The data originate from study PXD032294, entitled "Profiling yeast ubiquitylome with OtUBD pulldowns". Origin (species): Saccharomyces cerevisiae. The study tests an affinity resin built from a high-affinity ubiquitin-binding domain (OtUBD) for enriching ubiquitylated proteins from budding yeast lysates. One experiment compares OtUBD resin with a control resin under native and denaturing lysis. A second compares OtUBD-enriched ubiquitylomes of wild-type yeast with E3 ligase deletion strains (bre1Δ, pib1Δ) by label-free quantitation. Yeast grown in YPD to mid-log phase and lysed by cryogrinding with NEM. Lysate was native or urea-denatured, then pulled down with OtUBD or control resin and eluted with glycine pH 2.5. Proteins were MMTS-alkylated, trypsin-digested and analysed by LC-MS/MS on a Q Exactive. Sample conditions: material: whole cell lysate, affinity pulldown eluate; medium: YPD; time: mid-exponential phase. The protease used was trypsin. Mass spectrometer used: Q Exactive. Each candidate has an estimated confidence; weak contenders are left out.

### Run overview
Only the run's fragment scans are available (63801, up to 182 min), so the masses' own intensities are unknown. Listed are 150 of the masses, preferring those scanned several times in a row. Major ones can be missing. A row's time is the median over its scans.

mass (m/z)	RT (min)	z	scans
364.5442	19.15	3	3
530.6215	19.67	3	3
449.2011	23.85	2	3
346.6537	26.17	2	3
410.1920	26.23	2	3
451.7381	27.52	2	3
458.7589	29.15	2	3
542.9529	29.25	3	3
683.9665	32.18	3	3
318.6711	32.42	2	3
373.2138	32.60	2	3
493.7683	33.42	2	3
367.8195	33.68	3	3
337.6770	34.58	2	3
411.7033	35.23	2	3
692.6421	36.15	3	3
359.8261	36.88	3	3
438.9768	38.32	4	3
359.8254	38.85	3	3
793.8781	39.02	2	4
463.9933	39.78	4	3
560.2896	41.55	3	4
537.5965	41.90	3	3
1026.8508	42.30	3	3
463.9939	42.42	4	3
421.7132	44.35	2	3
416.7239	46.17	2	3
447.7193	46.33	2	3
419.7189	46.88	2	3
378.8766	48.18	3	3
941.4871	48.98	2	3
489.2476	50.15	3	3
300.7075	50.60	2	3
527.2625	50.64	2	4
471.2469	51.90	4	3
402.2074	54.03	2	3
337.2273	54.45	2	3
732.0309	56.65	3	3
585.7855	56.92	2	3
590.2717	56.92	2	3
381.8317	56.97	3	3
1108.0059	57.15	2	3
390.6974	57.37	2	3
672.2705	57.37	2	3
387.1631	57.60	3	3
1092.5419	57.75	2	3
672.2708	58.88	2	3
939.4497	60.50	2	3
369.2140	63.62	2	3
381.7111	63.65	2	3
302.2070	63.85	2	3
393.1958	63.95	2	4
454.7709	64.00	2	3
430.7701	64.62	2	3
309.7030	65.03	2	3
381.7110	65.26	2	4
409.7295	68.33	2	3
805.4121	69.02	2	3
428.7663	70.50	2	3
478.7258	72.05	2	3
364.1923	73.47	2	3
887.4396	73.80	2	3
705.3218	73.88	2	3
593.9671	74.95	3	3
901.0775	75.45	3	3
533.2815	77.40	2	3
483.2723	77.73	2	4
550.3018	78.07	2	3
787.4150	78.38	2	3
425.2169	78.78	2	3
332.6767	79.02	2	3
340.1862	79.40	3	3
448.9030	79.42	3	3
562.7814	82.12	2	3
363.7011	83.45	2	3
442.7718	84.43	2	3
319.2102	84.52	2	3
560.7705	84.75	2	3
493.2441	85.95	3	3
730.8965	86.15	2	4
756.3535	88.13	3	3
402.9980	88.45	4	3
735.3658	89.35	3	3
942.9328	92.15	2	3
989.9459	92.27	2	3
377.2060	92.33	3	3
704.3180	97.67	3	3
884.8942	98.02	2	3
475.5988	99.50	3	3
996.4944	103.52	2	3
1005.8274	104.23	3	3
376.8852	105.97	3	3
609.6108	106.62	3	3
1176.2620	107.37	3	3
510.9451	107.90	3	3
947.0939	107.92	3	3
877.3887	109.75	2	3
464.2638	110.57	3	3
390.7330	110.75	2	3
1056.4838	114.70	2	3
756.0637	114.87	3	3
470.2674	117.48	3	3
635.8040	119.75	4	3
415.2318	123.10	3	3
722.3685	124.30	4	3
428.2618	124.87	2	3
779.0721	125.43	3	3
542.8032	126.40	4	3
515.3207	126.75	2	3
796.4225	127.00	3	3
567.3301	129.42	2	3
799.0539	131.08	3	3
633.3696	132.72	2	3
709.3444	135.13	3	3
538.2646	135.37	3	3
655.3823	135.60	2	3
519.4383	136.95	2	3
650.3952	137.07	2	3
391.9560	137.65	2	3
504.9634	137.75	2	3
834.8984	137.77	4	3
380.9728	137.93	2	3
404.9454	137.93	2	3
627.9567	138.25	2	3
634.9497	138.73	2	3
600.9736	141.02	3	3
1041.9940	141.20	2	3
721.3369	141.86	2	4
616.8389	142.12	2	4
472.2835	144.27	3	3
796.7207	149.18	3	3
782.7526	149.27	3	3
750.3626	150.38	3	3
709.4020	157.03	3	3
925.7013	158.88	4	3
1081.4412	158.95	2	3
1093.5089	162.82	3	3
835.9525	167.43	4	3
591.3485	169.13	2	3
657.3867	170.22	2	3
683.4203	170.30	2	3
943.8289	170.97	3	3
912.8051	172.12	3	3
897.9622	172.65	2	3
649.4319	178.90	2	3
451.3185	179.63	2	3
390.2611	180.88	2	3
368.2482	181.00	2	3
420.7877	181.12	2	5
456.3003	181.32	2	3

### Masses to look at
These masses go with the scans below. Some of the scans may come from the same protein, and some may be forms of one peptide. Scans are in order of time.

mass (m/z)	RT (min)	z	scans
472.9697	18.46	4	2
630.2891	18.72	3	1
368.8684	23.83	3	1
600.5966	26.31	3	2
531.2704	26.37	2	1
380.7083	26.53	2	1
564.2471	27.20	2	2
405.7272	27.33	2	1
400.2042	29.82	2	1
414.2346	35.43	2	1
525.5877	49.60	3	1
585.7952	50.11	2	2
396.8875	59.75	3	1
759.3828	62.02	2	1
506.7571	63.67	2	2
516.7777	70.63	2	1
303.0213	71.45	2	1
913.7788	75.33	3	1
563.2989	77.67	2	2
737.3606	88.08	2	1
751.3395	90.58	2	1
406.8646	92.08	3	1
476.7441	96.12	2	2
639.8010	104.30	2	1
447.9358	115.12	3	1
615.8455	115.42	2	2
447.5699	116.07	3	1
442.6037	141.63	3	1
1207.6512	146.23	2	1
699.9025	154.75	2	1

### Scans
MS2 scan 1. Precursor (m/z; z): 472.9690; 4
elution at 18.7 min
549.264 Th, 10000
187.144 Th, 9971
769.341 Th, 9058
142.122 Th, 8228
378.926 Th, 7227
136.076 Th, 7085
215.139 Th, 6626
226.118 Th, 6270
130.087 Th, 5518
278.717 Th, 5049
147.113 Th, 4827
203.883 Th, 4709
Possible peptides:
#1 LTSTHQSNHNGYSNSNK: 90%
From: Protein LDB19 (LDB19, Q12502)
Ion assignments:
y5	549.264
a2	187.144
y7	769.341
imm Y	136.076
b2	215.139
y1-NH3	130.087
y1	147.113

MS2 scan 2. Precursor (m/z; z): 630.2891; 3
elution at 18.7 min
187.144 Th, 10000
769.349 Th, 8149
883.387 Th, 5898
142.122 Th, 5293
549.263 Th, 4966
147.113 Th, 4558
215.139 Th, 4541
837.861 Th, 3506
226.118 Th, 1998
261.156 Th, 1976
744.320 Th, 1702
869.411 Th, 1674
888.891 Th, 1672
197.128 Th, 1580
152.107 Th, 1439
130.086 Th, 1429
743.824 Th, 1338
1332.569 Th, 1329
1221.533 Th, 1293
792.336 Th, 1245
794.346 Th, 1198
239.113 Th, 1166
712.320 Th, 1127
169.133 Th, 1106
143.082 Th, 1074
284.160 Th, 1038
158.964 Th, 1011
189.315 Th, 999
The same neutral mass as scan 1, in a different charge state and at about the same time. The peaks in common include scan 1's b2, y1, y5 and y7.
Possible peptides:
#1 LTSTHQSNHNGYSNSNK: 99%
From: Protein LDB19 (LDB19, Q12502)
Ion assignments:
a2	187.144
y7	769.349
y8	883.387
y5	549.263
y1	147.113
b2	215.139
y15++	837.861
y2	261.156
y13++ isotope	744.320
b8	869.411
b2-H2O	197.128
y1-NH3	130.086
y13++	743.824
y12-NH3	1332.569
y11	1221.533
y14++	794.346
internal TH	239.113
y6	712.320
b3-H2O	284.160

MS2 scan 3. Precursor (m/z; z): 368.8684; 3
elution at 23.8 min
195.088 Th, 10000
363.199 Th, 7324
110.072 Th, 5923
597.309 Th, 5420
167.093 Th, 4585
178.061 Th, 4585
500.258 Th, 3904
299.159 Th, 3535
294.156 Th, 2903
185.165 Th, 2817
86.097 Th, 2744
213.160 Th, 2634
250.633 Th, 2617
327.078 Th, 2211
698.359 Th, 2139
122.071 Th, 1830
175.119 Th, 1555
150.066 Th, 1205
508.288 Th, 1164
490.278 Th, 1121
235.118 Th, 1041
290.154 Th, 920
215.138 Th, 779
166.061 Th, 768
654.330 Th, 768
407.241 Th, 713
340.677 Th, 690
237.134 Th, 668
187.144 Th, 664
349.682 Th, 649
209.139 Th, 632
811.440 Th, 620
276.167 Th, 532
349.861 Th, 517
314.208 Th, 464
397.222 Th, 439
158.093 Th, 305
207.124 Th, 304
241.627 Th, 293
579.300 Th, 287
Possible peptides:
#1 GHVLTPHSTR: 99%
From: Protein LDB19 (LDB19, Q12502)
Ion assignments:
b2	195.088
y3	363.199
imm H	110.072
y5	597.309
a2	167.093
y4	500.258
y5++	299.159
b3	294.156
internal VL-CO	185.165
imm L/I	86.097
internal VL	213.160
y4++	250.633
y6	698.359
y1	175.119
b5	508.288
b5-H2O	490.278
internal PH	235.118
y5-H2O++	290.154
internal LT	215.138
b4	407.241
y6-H2O++	340.677
internal HV	237.134
internal LT-CO	187.144
y6++	349.682
internal HV-CO	209.139
y7	811.440
y2	276.167
y9+++	349.861
internal VLT	314.208
y7-H2O++	397.222
y1-NH3	158.093
internal PH-CO	207.124
y4-H2O++	241.627
y5-H2O	579.300

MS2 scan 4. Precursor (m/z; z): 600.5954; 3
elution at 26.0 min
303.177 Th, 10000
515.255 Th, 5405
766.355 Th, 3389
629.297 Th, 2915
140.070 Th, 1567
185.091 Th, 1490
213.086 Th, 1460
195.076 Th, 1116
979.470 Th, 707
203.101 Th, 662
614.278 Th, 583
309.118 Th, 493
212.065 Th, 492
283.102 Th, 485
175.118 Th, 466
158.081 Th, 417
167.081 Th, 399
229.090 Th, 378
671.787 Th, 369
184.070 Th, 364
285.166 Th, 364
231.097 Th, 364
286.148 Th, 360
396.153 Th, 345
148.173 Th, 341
Possible peptides:
#1 ETNNNTM(+15.99)NVHNPDQR: 99%
From: Protein LDB19 (LDB19, Q12502)
Ion assignments:
y2	303.177
y4	515.255
y6	766.355
y5	629.297
b2-H2O	213.086
y8	979.470
a2	203.101
y10++	614.278
y1	175.118
internal NN	229.090
y2-H2O	285.166
b2	231.097
y2-NH3	286.148

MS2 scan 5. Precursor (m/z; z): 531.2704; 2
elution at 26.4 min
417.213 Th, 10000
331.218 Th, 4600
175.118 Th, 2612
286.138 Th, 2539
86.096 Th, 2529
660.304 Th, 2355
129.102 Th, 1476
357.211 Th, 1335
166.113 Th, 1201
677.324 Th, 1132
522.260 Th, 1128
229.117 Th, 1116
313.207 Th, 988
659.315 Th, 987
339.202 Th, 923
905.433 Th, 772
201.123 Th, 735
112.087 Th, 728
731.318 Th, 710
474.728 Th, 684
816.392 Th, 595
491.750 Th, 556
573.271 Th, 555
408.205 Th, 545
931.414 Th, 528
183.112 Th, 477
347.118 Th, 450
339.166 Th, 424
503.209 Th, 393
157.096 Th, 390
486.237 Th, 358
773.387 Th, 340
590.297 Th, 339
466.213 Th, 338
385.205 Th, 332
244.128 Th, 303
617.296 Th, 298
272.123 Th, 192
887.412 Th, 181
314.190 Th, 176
Possible peptides:
#1 LDGVSSGDRR: 99%
From: Protein LDB19 (LDB19, Q12502)
Ion assignments:
y8++	417.213
y2	331.218
y1	175.118
b3	286.138
imm L/I	86.096
y6-NH3	660.304
internal GV-CO	129.102
a4	357.211
y6	677.324
precursor-H2O++	522.260
b2	229.117
y2-H2O	313.207
y6-H2O	659.315
a2	201.123
imm R-NH3	112.087
b8	731.318
y9++	474.728
y8-NH3	816.392
y5-NH3	573.271
y8-H2O++	408.205
y9-NH3	931.414
internal SSGD	347.118
y6++	339.166
internal GV	157.096
y4-NH3	486.237
y5	590.297
y9-NH3++	466.213
b4	385.205
internal GVS	244.128
internal DGV	272.123
b9	887.412
y2-NH3	314.190

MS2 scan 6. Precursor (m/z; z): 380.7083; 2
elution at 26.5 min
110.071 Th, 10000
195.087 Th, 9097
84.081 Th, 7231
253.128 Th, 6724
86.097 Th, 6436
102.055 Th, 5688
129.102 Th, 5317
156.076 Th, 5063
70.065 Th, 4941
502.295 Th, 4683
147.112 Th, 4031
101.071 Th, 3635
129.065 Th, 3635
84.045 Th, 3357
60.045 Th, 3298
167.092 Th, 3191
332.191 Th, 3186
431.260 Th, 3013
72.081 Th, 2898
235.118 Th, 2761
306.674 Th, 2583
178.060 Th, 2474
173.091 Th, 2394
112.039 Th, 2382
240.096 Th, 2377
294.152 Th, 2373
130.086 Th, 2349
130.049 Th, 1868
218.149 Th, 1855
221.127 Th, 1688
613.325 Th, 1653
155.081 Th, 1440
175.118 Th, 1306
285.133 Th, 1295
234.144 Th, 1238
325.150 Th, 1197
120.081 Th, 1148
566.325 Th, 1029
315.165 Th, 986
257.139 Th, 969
Compared with scan 3, this peptide measures about 344.18 Da lighter. Recurring here: that scan's b2 and b3. Moved by the same mass: scan 3's y4 to 156.076 (y1 here), y5 to 253.128 (y2 here).
Possible peptides:
#1 GHVLTPH: 85%
#2 anything else: 15%
From: Protein LDB19 (LDB19, Q12502)
Ion assignments:
imm H	110.071
b2	195.087
y2	253.128
imm L/I	86.097
y1	156.076
imm P	70.065
a2	167.092
imm V	72.081
y2-H2O	235.118
b3	294.152
y5	566.325

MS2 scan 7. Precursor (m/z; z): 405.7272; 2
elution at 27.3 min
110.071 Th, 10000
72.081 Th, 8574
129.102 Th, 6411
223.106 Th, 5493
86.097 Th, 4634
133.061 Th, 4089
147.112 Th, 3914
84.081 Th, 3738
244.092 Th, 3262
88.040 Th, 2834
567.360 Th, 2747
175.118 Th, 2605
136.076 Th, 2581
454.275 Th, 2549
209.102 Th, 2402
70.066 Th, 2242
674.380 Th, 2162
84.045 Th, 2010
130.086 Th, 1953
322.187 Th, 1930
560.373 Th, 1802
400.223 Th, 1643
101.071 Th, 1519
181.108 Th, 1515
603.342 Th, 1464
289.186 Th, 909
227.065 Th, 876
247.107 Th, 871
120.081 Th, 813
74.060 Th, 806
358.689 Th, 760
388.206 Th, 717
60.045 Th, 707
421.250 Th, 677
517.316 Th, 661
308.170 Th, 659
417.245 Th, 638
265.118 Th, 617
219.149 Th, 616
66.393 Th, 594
Possible peptides:
#1 DQLAHVK: 80%
#2 anything else: 20%
From: Serine/threonine-protein kinase CBK1 (CBK1, P53894), if the peptide is right
Ion assignments:
imm H	110.071
imm V	72.081
y1-H2O	129.102
imm L/I	86.097
y1	147.112
imm K-NH3	84.081
b2	244.092
a1	88.040
y5	567.360
y4	454.275
internal AH	209.102
imm Q-NH3	84.045
y1-NH3	130.086
internal LAH	322.187
imm Q	101.071
internal AH-CO	181.108
b2-NH3	227.065
internal AHV	308.170

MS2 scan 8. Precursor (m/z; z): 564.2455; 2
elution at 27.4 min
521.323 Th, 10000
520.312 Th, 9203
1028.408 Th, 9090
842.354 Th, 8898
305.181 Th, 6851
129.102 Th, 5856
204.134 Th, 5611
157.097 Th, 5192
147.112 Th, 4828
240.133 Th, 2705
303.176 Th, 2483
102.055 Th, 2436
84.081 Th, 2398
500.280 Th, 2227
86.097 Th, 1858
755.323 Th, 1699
Possible peptides:
#1 VGESQDSYDK: 99%
From: Phosphoribosylaminoimidazole-succinocarboxamide synthase (ADE1, P27616)
Ion assignments:
y9	1028.408
y7	842.354
a2	129.102
b2	157.097
y1	147.112
imm E	102.055
imm K-NH3	84.081
y6	755.323

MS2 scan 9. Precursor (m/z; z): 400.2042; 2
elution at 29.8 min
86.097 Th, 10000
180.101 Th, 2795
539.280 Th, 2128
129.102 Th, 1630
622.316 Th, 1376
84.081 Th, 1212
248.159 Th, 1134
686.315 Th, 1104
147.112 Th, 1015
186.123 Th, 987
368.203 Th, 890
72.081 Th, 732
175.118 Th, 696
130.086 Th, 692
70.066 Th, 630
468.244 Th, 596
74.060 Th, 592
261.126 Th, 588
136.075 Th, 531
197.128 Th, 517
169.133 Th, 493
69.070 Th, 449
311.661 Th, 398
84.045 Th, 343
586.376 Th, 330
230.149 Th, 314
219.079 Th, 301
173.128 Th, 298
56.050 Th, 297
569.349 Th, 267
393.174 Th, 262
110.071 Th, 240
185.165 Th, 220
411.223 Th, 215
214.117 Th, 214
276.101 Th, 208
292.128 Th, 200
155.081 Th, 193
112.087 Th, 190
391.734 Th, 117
Possible peptides:
#1 IM(+15.99)AGYTK: 99%
From: Protein LDB19 (LDB19, Q12502)
Ion assignments:
imm L/I	86.097
y5	539.280
y1-H2O	129.102
y6-CH4SO	622.316
imm K-NH3	84.081
y2	248.159
y6	686.315
y1	147.112
precursor-CH4SO++	368.203
y1-NH3	130.086
y4	468.244
imm T	74.060
b2	261.126
imm Y	136.075
b2-CH4SO	197.128
y2-H2O	230.149
internal M(+15.99)A	219.079
internal AGYT	393.174
y3	411.223
internal M(+15.99)AG	276.101
internal AGY	292.128

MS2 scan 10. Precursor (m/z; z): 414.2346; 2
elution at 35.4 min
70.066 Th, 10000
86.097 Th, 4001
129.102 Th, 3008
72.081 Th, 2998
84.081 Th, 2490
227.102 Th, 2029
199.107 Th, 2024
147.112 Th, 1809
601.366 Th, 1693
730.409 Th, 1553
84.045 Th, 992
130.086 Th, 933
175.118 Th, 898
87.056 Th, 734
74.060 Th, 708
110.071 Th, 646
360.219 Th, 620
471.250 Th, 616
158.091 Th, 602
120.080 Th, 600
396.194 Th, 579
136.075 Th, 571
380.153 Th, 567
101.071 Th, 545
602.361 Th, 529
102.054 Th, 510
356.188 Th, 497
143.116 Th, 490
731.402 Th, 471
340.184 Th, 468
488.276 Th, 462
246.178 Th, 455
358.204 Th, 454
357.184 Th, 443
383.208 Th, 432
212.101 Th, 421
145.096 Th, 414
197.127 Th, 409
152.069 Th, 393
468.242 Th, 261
Possible peptides:
#1 (-17.03)-QLNKDVK: 25%
#2 anything else: 75%
From: Mitochondrial intermediate peptidase (OCT1, P35999), if the peptide is right
Ion assignments:
imm L/I	86.097
y1-H2O	129.102
imm V	72.081
imm K-NH3	84.081
y1	147.112
a1	84.045
y1-NH3	130.086
imm N	87.056
imm Q	101.071
y2	246.178
a2	197.127

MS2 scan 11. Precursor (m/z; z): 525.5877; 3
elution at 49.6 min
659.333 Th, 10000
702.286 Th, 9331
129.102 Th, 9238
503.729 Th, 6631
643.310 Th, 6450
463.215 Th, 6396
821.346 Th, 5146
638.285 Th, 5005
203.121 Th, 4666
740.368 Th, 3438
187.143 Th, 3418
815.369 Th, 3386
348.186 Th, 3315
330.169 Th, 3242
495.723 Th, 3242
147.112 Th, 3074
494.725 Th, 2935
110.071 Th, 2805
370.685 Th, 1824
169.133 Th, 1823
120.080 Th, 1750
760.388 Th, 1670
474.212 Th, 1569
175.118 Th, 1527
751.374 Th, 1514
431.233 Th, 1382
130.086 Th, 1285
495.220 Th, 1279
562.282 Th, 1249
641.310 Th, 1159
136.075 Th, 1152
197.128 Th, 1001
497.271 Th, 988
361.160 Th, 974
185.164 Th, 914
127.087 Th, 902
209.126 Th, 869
Possible peptides:
#1 RM(+15.99)GPEDITPVN(+0.98)SNK: 90%
#2 RM(+15.99)GPEDITPVNSN(+0.98)K: 5%
From: Protein LDB19 (LDB19, Q12502)
Ion assignments for the first candidate:
y6	659.333
b6	702.286
y1-H2O	129.102
y4	463.215
b6-CH4SO	638.285
b7	815.369
y3	348.186
y6++	330.169
y1	147.112
y7	760.388
b7-CH4SO	751.374
y1-NH3	130.086
y5	562.282
b3	361.160

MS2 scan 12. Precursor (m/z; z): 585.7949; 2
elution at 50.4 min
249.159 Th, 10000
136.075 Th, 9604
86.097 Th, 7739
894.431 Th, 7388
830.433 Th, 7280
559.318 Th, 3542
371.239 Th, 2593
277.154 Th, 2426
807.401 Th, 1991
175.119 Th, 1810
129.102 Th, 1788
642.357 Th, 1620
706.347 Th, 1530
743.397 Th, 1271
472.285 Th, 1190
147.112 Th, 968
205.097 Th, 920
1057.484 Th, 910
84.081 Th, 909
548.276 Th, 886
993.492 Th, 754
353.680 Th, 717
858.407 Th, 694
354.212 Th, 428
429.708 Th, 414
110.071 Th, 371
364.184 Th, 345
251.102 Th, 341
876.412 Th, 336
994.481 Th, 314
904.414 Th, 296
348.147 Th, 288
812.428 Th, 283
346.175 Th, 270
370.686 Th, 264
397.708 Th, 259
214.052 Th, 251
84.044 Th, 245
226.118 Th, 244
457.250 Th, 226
Possible peptides:
#1 LYSTM(+15.99)STPVR: 99%
From: Protein LDB19 (LDB19, Q12502)
Ion assignments:
a2	249.159
imm Y	136.075
imm L/I	86.097
y8	894.431
y8-CH4SO	830.433
y5	559.318
y3	371.239
b2	277.154
y7	807.401
y1	175.119
y6-CH4SO	642.357
y6	706.347
y7-CH4SO	743.397
y4	472.285
y9	1057.484
y9-CH4SO	993.492
y6++	353.680
y3-NH3	354.212
b3	364.184
internal YS	251.102
y8-H2O	876.412
b3-H2O	346.175

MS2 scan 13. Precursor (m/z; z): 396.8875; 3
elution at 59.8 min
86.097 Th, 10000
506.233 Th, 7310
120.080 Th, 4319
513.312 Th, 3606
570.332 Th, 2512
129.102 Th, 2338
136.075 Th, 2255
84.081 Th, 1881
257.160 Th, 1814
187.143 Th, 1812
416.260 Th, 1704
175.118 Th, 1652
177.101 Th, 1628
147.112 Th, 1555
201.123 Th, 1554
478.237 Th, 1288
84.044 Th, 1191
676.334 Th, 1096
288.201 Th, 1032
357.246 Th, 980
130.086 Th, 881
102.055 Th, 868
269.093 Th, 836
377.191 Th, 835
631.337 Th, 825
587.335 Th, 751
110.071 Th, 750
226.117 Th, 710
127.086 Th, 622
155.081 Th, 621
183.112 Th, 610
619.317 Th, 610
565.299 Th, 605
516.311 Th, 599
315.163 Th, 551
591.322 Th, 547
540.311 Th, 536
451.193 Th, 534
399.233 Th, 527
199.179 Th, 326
Possible peptides:
#1 RYGELGPQIR: 99%
From: Protein LDB19 (LDB19, Q12502)
Ion assignments:
imm L/I	86.097
b4	506.233
y4	513.312
y5	570.332
imm Y	136.075
y4++	257.160
y3	416.260
y1	175.118
a4	478.237
imm E-H2O	84.044
b6	676.334
y2	288.201
imm E	102.055
b3	377.191
internal PQ	226.117
internal GP-CO	127.086
internal GP	155.081
b5	619.317
a5	591.322
y3-NH3	399.233

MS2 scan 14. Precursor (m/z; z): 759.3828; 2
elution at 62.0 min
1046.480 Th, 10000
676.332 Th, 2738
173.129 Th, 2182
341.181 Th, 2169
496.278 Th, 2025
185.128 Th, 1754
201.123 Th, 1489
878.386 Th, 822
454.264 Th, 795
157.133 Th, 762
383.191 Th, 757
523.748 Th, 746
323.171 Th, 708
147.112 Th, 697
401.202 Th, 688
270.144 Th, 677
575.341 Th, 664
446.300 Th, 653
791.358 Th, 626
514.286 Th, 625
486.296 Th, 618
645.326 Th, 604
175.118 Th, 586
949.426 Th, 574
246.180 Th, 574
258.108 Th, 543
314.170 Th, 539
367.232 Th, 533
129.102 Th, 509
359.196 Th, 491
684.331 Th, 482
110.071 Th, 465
Possible peptides: unassigned

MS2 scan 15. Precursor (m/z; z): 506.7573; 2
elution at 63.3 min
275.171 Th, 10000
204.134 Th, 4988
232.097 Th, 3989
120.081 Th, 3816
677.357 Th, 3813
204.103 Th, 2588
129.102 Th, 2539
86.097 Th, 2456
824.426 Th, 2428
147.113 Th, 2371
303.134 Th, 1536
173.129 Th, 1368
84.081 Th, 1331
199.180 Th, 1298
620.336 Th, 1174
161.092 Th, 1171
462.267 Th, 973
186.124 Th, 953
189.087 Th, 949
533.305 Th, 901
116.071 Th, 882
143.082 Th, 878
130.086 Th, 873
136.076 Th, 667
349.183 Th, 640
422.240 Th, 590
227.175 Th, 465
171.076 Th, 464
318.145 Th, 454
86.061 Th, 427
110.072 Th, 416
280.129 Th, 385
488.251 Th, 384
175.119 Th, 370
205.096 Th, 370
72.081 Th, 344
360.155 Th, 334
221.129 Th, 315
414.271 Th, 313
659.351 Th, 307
Possible peptides:
#1 STFGSALSSR: 99%
From: Protein LDB19 (LDB19, Q12502)
Ion assignments:
imm F	120.081
y7	677.357
imm L/I	86.097
y8	824.426
y6	620.336
a2	161.092
y4	462.267
b2	189.087
y5	533.305
y3	349.183
b2-H2O	171.076
b3-H2O	318.145
y1	175.119
y7-H2O	659.351

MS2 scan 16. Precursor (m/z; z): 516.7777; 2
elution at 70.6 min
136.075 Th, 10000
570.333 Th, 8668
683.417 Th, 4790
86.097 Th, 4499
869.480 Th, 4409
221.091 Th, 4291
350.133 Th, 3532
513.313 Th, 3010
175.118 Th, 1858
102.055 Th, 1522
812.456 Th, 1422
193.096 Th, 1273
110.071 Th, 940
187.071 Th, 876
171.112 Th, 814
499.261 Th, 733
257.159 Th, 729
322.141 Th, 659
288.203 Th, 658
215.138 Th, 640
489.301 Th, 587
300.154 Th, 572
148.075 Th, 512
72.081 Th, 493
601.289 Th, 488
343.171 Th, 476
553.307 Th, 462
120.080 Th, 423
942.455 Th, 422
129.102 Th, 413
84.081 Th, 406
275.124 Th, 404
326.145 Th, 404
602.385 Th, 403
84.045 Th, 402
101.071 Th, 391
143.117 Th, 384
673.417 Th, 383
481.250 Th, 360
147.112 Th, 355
Relative to scan 13, the neutral mass is about 156.10 Da lighter. The peaks in common include scan 13's y1, y2, y4, y4++ and y5. Shifted by that mass: that scan's b3 to 221.091 (b2 here), b4 to 350.133 (b3 here).
Possible peptides:
#1 YGELGPQIR: 99%
From: Protein LDB19 (LDB19, Q12502)
Ion assignments:
imm Y	136.075
y5	570.333
y6	683.417
imm L/I	86.097
y8	869.480
b2	221.091
b3	350.133
y4	513.313
y1	175.118
imm E	102.055
y7	812.456
a2	193.096
internal GE	187.071
internal LG	171.112
y4++	257.159
a3	322.141
y2	288.203
internal GEL	300.154
y5-NH3	553.307
imm E-H2O	84.045
imm Q	101.071
internal LG-CO	143.117

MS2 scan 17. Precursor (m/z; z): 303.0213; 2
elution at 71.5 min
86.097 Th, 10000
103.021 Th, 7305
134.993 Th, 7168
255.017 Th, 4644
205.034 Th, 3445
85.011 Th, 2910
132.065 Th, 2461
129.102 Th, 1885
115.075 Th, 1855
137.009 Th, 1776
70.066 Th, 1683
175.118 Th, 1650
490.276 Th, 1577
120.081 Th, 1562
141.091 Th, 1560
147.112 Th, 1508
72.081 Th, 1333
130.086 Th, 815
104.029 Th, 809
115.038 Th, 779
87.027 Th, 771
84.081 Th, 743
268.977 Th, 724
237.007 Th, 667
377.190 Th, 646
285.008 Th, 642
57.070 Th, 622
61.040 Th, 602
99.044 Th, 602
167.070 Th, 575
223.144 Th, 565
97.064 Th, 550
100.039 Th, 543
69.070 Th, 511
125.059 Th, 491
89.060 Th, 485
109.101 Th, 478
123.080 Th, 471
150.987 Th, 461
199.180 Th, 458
Possible peptides: unknown

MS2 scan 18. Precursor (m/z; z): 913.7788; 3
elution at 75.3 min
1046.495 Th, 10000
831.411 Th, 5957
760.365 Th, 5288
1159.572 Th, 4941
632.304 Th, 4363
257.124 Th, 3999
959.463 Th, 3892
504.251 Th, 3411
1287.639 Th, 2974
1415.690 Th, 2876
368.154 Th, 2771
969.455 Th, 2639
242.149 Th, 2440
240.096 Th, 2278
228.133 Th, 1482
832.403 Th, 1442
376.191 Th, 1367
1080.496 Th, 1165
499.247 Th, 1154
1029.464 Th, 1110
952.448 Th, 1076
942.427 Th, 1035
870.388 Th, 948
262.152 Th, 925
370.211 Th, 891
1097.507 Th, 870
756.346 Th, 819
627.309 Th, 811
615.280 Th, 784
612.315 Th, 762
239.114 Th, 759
Possible peptides:
#1 LQQEQENVQVQQQLSQAQQQNSR: 90%
From: Serine/threonine-protein kinase CBK1 (CBK1, P53894)
Ion assignments:
y9	1046.495
y7	831.411
y6	760.365
y10	1159.572
y5	632.304
internal QQ	257.124
y8	959.463
y4	504.251
y11	1287.639
y12	1415.690
b8	969.455
b2	242.149
internal VQ	228.133
y3	376.191
b9-NH3	1080.496
b4	499.247
y9-NH3	1029.464
b8-NH3	952.448
y8-NH3	942.427
b7	870.388
y2	262.152
b3	370.211
b9	1097.507
b6	756.346
b5	627.309
y5-NH3	615.280

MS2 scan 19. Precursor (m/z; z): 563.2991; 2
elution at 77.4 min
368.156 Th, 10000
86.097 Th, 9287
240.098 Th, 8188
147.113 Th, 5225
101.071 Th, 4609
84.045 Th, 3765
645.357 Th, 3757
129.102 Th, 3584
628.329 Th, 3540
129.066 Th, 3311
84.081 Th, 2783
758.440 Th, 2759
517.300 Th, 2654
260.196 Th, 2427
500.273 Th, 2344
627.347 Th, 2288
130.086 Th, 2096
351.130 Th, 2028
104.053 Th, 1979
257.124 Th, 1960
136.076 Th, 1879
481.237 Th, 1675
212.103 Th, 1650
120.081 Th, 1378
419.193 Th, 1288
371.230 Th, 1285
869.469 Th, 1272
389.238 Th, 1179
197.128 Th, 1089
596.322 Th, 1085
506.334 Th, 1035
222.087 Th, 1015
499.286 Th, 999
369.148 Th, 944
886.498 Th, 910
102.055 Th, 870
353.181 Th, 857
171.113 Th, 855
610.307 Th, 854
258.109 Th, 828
Possible peptides:
#1 (-17.03)-QQQLQQELK: 99%
From: Protein LDB19 (LDB19, Q12502)
Ion assignments:
b3	368.156
imm L/I	86.097
b2	240.098
y1	147.113
imm Q	101.071
a1	84.045
y5	645.357
y1-H2O	129.102
y5-NH3	628.329
imm K-NH3	84.081
y6	758.440
y4	517.300
y2	260.196
y4-NH3	500.273
y5-H2O	627.347
y1-NH3	130.086
b3-NH3	351.130
internal QQ	257.124
b4	481.237
a2	212.103
y3-H2O	371.230
y7-NH3	869.469
y3	389.238
b2-H2O	222.087
y4-H2O	499.286
y7	886.498
imm E	102.055
internal QE	258.109

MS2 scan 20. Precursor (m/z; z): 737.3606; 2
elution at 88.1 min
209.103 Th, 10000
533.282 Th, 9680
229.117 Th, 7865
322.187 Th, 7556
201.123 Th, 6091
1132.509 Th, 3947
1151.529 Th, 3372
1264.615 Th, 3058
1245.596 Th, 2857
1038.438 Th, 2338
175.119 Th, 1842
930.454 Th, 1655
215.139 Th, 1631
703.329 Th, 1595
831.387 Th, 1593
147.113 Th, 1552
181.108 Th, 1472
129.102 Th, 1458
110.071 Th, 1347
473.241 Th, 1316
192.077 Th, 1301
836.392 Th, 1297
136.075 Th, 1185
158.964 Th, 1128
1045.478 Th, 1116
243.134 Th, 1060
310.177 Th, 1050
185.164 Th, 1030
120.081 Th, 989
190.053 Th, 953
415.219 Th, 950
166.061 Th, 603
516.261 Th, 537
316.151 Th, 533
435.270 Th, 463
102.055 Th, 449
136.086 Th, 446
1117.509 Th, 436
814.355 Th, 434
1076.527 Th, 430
Possible peptides:
#1 VELSDVQTEYYK: 99%
From: Chromo domain-containing protein 1 (CHD1, P32657)
Ion assignments:
b2	229.117
a2	201.123
y9	1132.509
y10	1245.596
y7	930.454
y5	703.329
y6	831.387
y1	147.113
y1-H2O	129.102
y3	473.241
imm Y	136.075
y8	1045.478
y2	310.177
internal LSDV	415.219
internal LSD	316.151
imm E	102.055
y6-NH3	814.355

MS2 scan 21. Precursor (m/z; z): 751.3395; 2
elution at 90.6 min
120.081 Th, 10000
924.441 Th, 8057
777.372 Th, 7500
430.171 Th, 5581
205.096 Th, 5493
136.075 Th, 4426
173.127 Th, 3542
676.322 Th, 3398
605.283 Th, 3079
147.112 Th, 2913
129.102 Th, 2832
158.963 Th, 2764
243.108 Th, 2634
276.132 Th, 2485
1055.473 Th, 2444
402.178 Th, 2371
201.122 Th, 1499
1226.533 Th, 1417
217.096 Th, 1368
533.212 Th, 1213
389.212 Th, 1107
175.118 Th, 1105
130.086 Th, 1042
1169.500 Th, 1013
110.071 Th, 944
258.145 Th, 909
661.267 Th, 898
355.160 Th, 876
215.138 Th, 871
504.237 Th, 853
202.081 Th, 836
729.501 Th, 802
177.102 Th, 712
Possible peptides:
#1 FGAGNMFTATDNQK: 99%
From: Chromo domain-containing protein 1 (CHD1, P32657)
Ion assignments:
imm F	120.081
y8	924.441
y7	777.372
b5-NH3	430.171
b2	205.096
y6	676.322
y5	605.283
y1	147.112
y1-H2O	129.102
internal NQ	243.108
b3	276.132
y9	1055.473
y11	1226.533
y3	389.212
y1-NH3	130.086
y10	1169.500
y2-NH3	258.145
y4	504.237
a2	177.102

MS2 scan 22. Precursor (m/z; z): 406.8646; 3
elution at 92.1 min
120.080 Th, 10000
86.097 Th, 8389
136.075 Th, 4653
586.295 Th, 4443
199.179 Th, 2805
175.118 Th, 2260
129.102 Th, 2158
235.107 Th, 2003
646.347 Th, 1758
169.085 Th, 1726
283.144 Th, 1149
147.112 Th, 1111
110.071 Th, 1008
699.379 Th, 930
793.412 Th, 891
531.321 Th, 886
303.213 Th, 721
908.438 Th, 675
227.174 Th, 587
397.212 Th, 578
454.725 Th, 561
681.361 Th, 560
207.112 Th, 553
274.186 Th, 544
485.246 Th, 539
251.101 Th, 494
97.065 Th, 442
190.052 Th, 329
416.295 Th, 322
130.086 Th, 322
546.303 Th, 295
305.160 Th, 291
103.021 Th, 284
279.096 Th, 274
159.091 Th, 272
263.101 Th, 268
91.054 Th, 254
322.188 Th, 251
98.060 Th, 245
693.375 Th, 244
Possible peptides:
#1 FYDFDDIKR: 99%
From: Dynamin-related protein DNM1 (DNM1, P54861)
Ion assignments:
imm F	120.080
imm L/I	86.097
imm Y	136.075
y1	175.118
internal DF-CO	235.107
y5	646.347
a2	283.144
y6	793.412
y4	531.321
y2	303.213
y7	908.438
y6++	397.212
y7++	454.725
internal YD-CO	251.101
y3	416.295
internal YD	279.096
internal DF	263.101

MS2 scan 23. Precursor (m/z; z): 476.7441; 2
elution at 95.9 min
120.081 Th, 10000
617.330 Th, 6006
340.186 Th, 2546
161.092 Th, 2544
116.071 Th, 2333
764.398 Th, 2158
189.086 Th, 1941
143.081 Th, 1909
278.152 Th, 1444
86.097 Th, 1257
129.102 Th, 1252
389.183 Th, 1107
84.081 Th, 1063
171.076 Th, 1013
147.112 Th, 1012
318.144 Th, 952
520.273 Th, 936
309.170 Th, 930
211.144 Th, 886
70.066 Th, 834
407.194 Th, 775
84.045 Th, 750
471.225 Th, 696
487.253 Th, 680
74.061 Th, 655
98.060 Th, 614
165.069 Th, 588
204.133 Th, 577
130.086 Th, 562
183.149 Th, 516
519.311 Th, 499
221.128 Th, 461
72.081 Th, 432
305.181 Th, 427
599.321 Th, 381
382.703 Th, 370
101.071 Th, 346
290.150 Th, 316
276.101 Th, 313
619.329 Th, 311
Possible peptides:
#1 STFPLEMK: 99%
From: Protein LDB19 (LDB19, Q12502)
Ion assignments:
imm F	120.081
y5	617.330
internal PLE	340.186
a2	161.092
y6	764.398
b2	189.086
y2	278.152
imm L/I	86.097
y1-H2O	129.102
y3-H2O	389.183
imm K-NH3	84.081
b2-H2O	171.076
y1	147.112
b3-H2O	318.144
y4	520.273
y5++	309.170
internal PL	211.144
imm P	70.066
y3	407.194
imm E-H2O	84.045
internal PLEM	471.225
internal FPLE	487.253
imm T	74.061
y1-NH3	130.086
internal PL-CO	183.149
y5-H2O	599.321
y6++	382.703

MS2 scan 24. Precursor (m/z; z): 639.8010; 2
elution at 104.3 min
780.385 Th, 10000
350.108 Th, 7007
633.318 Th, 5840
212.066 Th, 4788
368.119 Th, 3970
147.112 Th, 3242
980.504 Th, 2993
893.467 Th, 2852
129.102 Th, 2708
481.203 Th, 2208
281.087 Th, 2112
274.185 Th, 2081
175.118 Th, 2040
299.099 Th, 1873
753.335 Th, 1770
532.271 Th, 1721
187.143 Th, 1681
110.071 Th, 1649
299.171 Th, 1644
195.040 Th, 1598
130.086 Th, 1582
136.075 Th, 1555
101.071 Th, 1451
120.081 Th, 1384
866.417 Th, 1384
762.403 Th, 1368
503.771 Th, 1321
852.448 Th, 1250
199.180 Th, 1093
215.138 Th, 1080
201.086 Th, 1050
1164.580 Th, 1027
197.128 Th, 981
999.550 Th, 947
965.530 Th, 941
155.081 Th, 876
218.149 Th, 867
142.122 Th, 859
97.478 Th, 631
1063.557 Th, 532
Possible peptides:
#1 N(-17.03)NSSLFTEEVR: 35%
#2 NN(-17.03)SSLFTEEVR: 35%
#3 anything else: 30%
From: Protein LDB19 (LDB19, Q12502), if the peptide is right
Ion assignments for the first candidate:
y6	780.385
y5	633.318
b2	212.066
b4-H2O	368.119
y8	980.504
y7	893.467
b5-H2O	481.203
b3-H2O	281.087
y2	274.185
y1	175.118
b3	299.099
y4	532.271
b2-NH3	195.040
imm F	120.081

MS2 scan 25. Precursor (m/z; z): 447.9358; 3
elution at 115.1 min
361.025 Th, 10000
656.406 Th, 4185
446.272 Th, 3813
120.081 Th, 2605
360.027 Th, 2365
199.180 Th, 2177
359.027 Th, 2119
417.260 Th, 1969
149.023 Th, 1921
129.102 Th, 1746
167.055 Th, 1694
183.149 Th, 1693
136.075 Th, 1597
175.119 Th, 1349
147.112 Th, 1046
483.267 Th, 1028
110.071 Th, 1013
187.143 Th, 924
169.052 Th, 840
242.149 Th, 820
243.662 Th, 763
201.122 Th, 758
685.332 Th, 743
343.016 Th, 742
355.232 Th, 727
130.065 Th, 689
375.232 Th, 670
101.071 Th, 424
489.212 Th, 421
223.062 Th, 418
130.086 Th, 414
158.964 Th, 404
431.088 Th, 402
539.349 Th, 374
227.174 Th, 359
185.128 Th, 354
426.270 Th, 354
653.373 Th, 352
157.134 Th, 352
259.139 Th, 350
Possible peptides:
#1 LLQLAM(+15.99)PIAVTR: 99%
From: Protein LDB19 (LDB19, Q12502)
Ion assignments:
y6	656.406
y4	446.272
a2	199.180
y1	175.119
b3	355.232
y3	375.232
imm Q	101.071
b5	539.349
b2	227.174
internal LQLA	426.270
y2-NH3	259.139

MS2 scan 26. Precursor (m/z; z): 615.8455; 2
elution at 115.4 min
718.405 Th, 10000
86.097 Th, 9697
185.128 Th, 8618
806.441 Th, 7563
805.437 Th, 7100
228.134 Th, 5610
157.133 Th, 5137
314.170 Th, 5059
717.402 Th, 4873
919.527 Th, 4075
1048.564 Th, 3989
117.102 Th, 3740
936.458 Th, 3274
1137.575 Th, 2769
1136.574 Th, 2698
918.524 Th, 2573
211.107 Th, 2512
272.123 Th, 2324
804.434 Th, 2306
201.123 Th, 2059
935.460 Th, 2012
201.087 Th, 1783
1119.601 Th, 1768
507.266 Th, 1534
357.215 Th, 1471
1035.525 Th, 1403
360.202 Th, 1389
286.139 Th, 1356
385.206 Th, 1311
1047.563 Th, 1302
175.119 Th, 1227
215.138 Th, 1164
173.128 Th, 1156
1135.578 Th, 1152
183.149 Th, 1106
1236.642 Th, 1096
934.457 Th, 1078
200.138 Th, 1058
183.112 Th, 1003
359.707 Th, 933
Possible peptides:
#1 LAELSPIFANR: 99%
From: Protein LDB19 (LDB19, Q12502)
Ion assignments:
imm L/I	86.097
b2	185.128
a2	157.133
b3	314.170
y6	717.402
y7	804.434
y4	507.266
y3	360.202
y1	175.119

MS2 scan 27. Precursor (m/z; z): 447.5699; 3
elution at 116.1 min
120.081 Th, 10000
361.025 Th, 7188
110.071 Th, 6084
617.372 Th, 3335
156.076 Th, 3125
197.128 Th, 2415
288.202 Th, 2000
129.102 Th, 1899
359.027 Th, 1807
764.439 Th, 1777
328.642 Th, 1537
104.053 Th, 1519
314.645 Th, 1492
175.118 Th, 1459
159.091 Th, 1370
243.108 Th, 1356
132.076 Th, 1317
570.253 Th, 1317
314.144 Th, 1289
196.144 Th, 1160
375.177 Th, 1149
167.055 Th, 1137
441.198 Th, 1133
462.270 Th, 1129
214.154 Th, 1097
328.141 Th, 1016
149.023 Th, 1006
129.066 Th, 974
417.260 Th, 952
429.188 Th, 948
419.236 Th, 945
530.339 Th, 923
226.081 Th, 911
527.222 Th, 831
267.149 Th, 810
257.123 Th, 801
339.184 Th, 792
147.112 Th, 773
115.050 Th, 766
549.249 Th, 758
Possible peptides:
#1 KLEIMLGDFM(+15.99)K: 45%
#2 KLEIM(+15.99)LGDFMK: 15%
#3 anything else: 40%
From: Dimethyladenosine transferase (DIM1, P41819), if the peptide is right
Ion assignments for the first candidate:
imm F	120.081
y1-H2O	129.102
imm M	104.053
y1	147.112

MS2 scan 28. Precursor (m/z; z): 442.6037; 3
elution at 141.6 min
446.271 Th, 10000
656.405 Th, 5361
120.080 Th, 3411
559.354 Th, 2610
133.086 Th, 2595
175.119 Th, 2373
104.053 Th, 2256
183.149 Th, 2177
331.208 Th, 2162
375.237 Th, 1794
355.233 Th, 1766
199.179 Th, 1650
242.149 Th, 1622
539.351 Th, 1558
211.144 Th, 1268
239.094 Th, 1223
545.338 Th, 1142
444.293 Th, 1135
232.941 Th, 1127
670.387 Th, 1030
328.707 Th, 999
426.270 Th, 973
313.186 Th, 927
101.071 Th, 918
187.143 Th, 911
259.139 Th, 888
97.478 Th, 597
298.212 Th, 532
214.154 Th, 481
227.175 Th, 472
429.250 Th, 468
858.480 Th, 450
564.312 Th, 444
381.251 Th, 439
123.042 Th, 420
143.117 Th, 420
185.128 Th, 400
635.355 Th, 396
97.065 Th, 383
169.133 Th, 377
Relative to scan 25, this peptide measures about 16.00 Da lighter. Shared peaks include that scan's b2, b3, b5, y1, y3, y4 and y6.
Possible peptides:
#1 LLQLAMPIAVTR: 99%
From: Protein LDB19 (LDB19, Q12502)
Ion assignments:
y4	446.271
y6	656.405
y5	559.354
y1	175.119
imm M	104.053
internal PI-CO	183.149
y3	375.237
b3	355.233
a2	199.179
internal LQ	242.149
b5	539.351
internal PI	211.144
b6	670.387
y6++	328.707
internal LQLA	426.270
internal QLA	313.186
imm Q	101.071
y2-NH3	259.139
internal LQ-CO	214.154
b2	227.175
y4-NH3	429.250
y8	858.480
internal PIAV	381.251
internal LA	185.128

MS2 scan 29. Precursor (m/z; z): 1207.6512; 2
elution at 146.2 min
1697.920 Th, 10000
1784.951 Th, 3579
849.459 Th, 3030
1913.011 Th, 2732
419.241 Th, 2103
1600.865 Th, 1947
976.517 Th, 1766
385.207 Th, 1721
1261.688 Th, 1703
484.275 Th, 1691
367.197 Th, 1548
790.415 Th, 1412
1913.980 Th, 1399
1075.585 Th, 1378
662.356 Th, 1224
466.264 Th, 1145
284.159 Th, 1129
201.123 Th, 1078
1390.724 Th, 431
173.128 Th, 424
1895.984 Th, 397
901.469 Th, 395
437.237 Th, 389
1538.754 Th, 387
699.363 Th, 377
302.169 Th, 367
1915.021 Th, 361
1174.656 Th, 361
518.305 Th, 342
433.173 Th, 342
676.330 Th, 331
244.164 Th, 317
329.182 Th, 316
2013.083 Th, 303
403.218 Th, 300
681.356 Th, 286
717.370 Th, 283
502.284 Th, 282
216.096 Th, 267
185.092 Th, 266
Possible peptides:
#1 SLTTVQSPPLESVVSVQGSVPFR: 99%
From: Protein LDB19 (LDB19, Q12502)
Ion assignments:
y16	1697.920
y17	1784.951
y16++	849.459
y18	1913.011
y3	419.241
y15	1600.865
y9	976.517
b4-H2O	385.207
y12	1261.688
b5-H2O	484.275
y7	790.415
y10	1075.585
y6	662.356
b3-H2O	284.159
b2	201.123
y13	1390.724
a2	173.128
y18-NH3	1895.984
internal PPLE	437.237
b7-H2O	699.363
b3	302.169
y11	1174.656
y4	518.305
internal TVQ	329.182
b4	403.218
b7	717.370
b5	502.284
internal QS	216.096
internal SP	185.092

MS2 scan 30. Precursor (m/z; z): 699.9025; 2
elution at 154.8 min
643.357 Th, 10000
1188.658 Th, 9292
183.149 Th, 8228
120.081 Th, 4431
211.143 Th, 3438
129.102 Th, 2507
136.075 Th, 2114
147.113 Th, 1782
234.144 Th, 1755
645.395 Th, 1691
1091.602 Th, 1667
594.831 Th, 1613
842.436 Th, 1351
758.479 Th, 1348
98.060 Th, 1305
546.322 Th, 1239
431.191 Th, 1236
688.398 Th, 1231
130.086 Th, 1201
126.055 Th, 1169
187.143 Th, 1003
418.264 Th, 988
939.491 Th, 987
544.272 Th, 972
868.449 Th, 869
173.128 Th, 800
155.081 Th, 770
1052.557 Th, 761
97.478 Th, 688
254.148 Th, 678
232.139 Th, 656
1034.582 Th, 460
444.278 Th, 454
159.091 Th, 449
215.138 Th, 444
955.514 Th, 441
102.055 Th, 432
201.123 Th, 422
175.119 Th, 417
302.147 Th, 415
Possible peptides:
#1 LPPGFEIVQALSK: 99%
From: Fumarate reductase 2 (OSM1, P21375)
Ion assignments:
y12++	643.357
y11	1188.658
a2	183.149
imm F	120.081
b2	211.143
y1-H2O	129.102
y1	147.113
y2	234.144
y6	645.395
y10	1091.602
y11++	594.831
y7	758.479
y5	546.322
internal PGFE	431.191
y1-NH3	130.086
y4	418.264
internal PGFEI	544.272
internal LS-CO	173.128
internal PG	155.081
y9	1034.582
imm E	102.055
internal LS	201.123
internal PGF	302.147

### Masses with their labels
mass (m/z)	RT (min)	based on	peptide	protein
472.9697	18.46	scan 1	LTSTHQSNHNGYSNSNK	LDB19
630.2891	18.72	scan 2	LTSTHQSNHNGYSNSNK	LDB19
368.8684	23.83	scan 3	GHVLTPHSTR	LDB19
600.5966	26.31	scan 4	ETNNNTM(+15.99)NVHNPDQR	LDB19
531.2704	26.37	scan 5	LDGVSSGDRR	LDB19
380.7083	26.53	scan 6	GHVLTPH	LDB19
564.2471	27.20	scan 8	VGESQDSYDK	ADE1
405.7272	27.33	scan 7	DQLAHVK (uncertain)	CBK1, if the peptide is right
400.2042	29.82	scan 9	IM(+15.99)AGYTK	LDB19
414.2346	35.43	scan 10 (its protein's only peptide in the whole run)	(-17.03)-QLNKDVK (only a guess)	OCT1, if the peptide is right (rests on one peptide)
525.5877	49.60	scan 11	RM(+15.99)GPEDITPVN(+0.98)SNK (site uncertain)	LDB19
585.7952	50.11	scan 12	LYSTM(+15.99)STPVR	LDB19
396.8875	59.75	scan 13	RYGELGPQIR	LDB19
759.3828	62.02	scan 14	unassigned	-
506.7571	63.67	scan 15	STFGSALSSR	LDB19
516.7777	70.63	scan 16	YGELGPQIR	LDB19
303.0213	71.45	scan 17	unassigned	-
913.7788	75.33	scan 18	LQQEQENVQVQQQLSQAQQQNSR	CBK1
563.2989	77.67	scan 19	(-17.03)-QQQLQQELK	LDB19
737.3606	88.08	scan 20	VELSDVQTEYYK	CHD1
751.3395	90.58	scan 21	FGAGNMFTATDNQK	CHD1
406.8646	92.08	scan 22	FYDFDDIKR	DNM1
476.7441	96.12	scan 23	STFPLEMK	LDB19
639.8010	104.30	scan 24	N(-17.03)NSSLFTEEVR (only a guess)	LDB19, if the peptide is right
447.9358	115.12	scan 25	LLQLAM(+15.99)PIAVTR	LDB19
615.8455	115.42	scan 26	LAELSPIFANR	LDB19
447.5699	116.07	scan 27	KLEIMLGDFM(+15.99)K (only a guess)	DIM1, if the peptide is right
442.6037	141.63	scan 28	LLQLAMPIAVTR	LDB19
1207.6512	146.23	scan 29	SLTTVQSPPLESVVSVQGSVPFR	LDB19
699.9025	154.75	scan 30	LPPGFEIVQALSK	OSM1

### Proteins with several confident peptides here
- Scans 1, 2, 3, 4, 5, 6, 9, 11, 12, 13, 15, 16, 19, 23, 25, 26, 28 and 29: 16 peptides of Protein LDB19 (LDB19, Q12502). These scans cover residues 6-22, 92-101, 132-138, 257-268, 301-318, 370-379, 455-463, 580-605, 612-625, 704-713 and 768-800 of its 818 residues. Scan 24 may belong here too.
- Scans 20 and 21: 2 peptides of Chromo domain-containing protein 1 (CHD1, P32657). These scans cover residues 616-627 and 871-884 of its 1468 residues.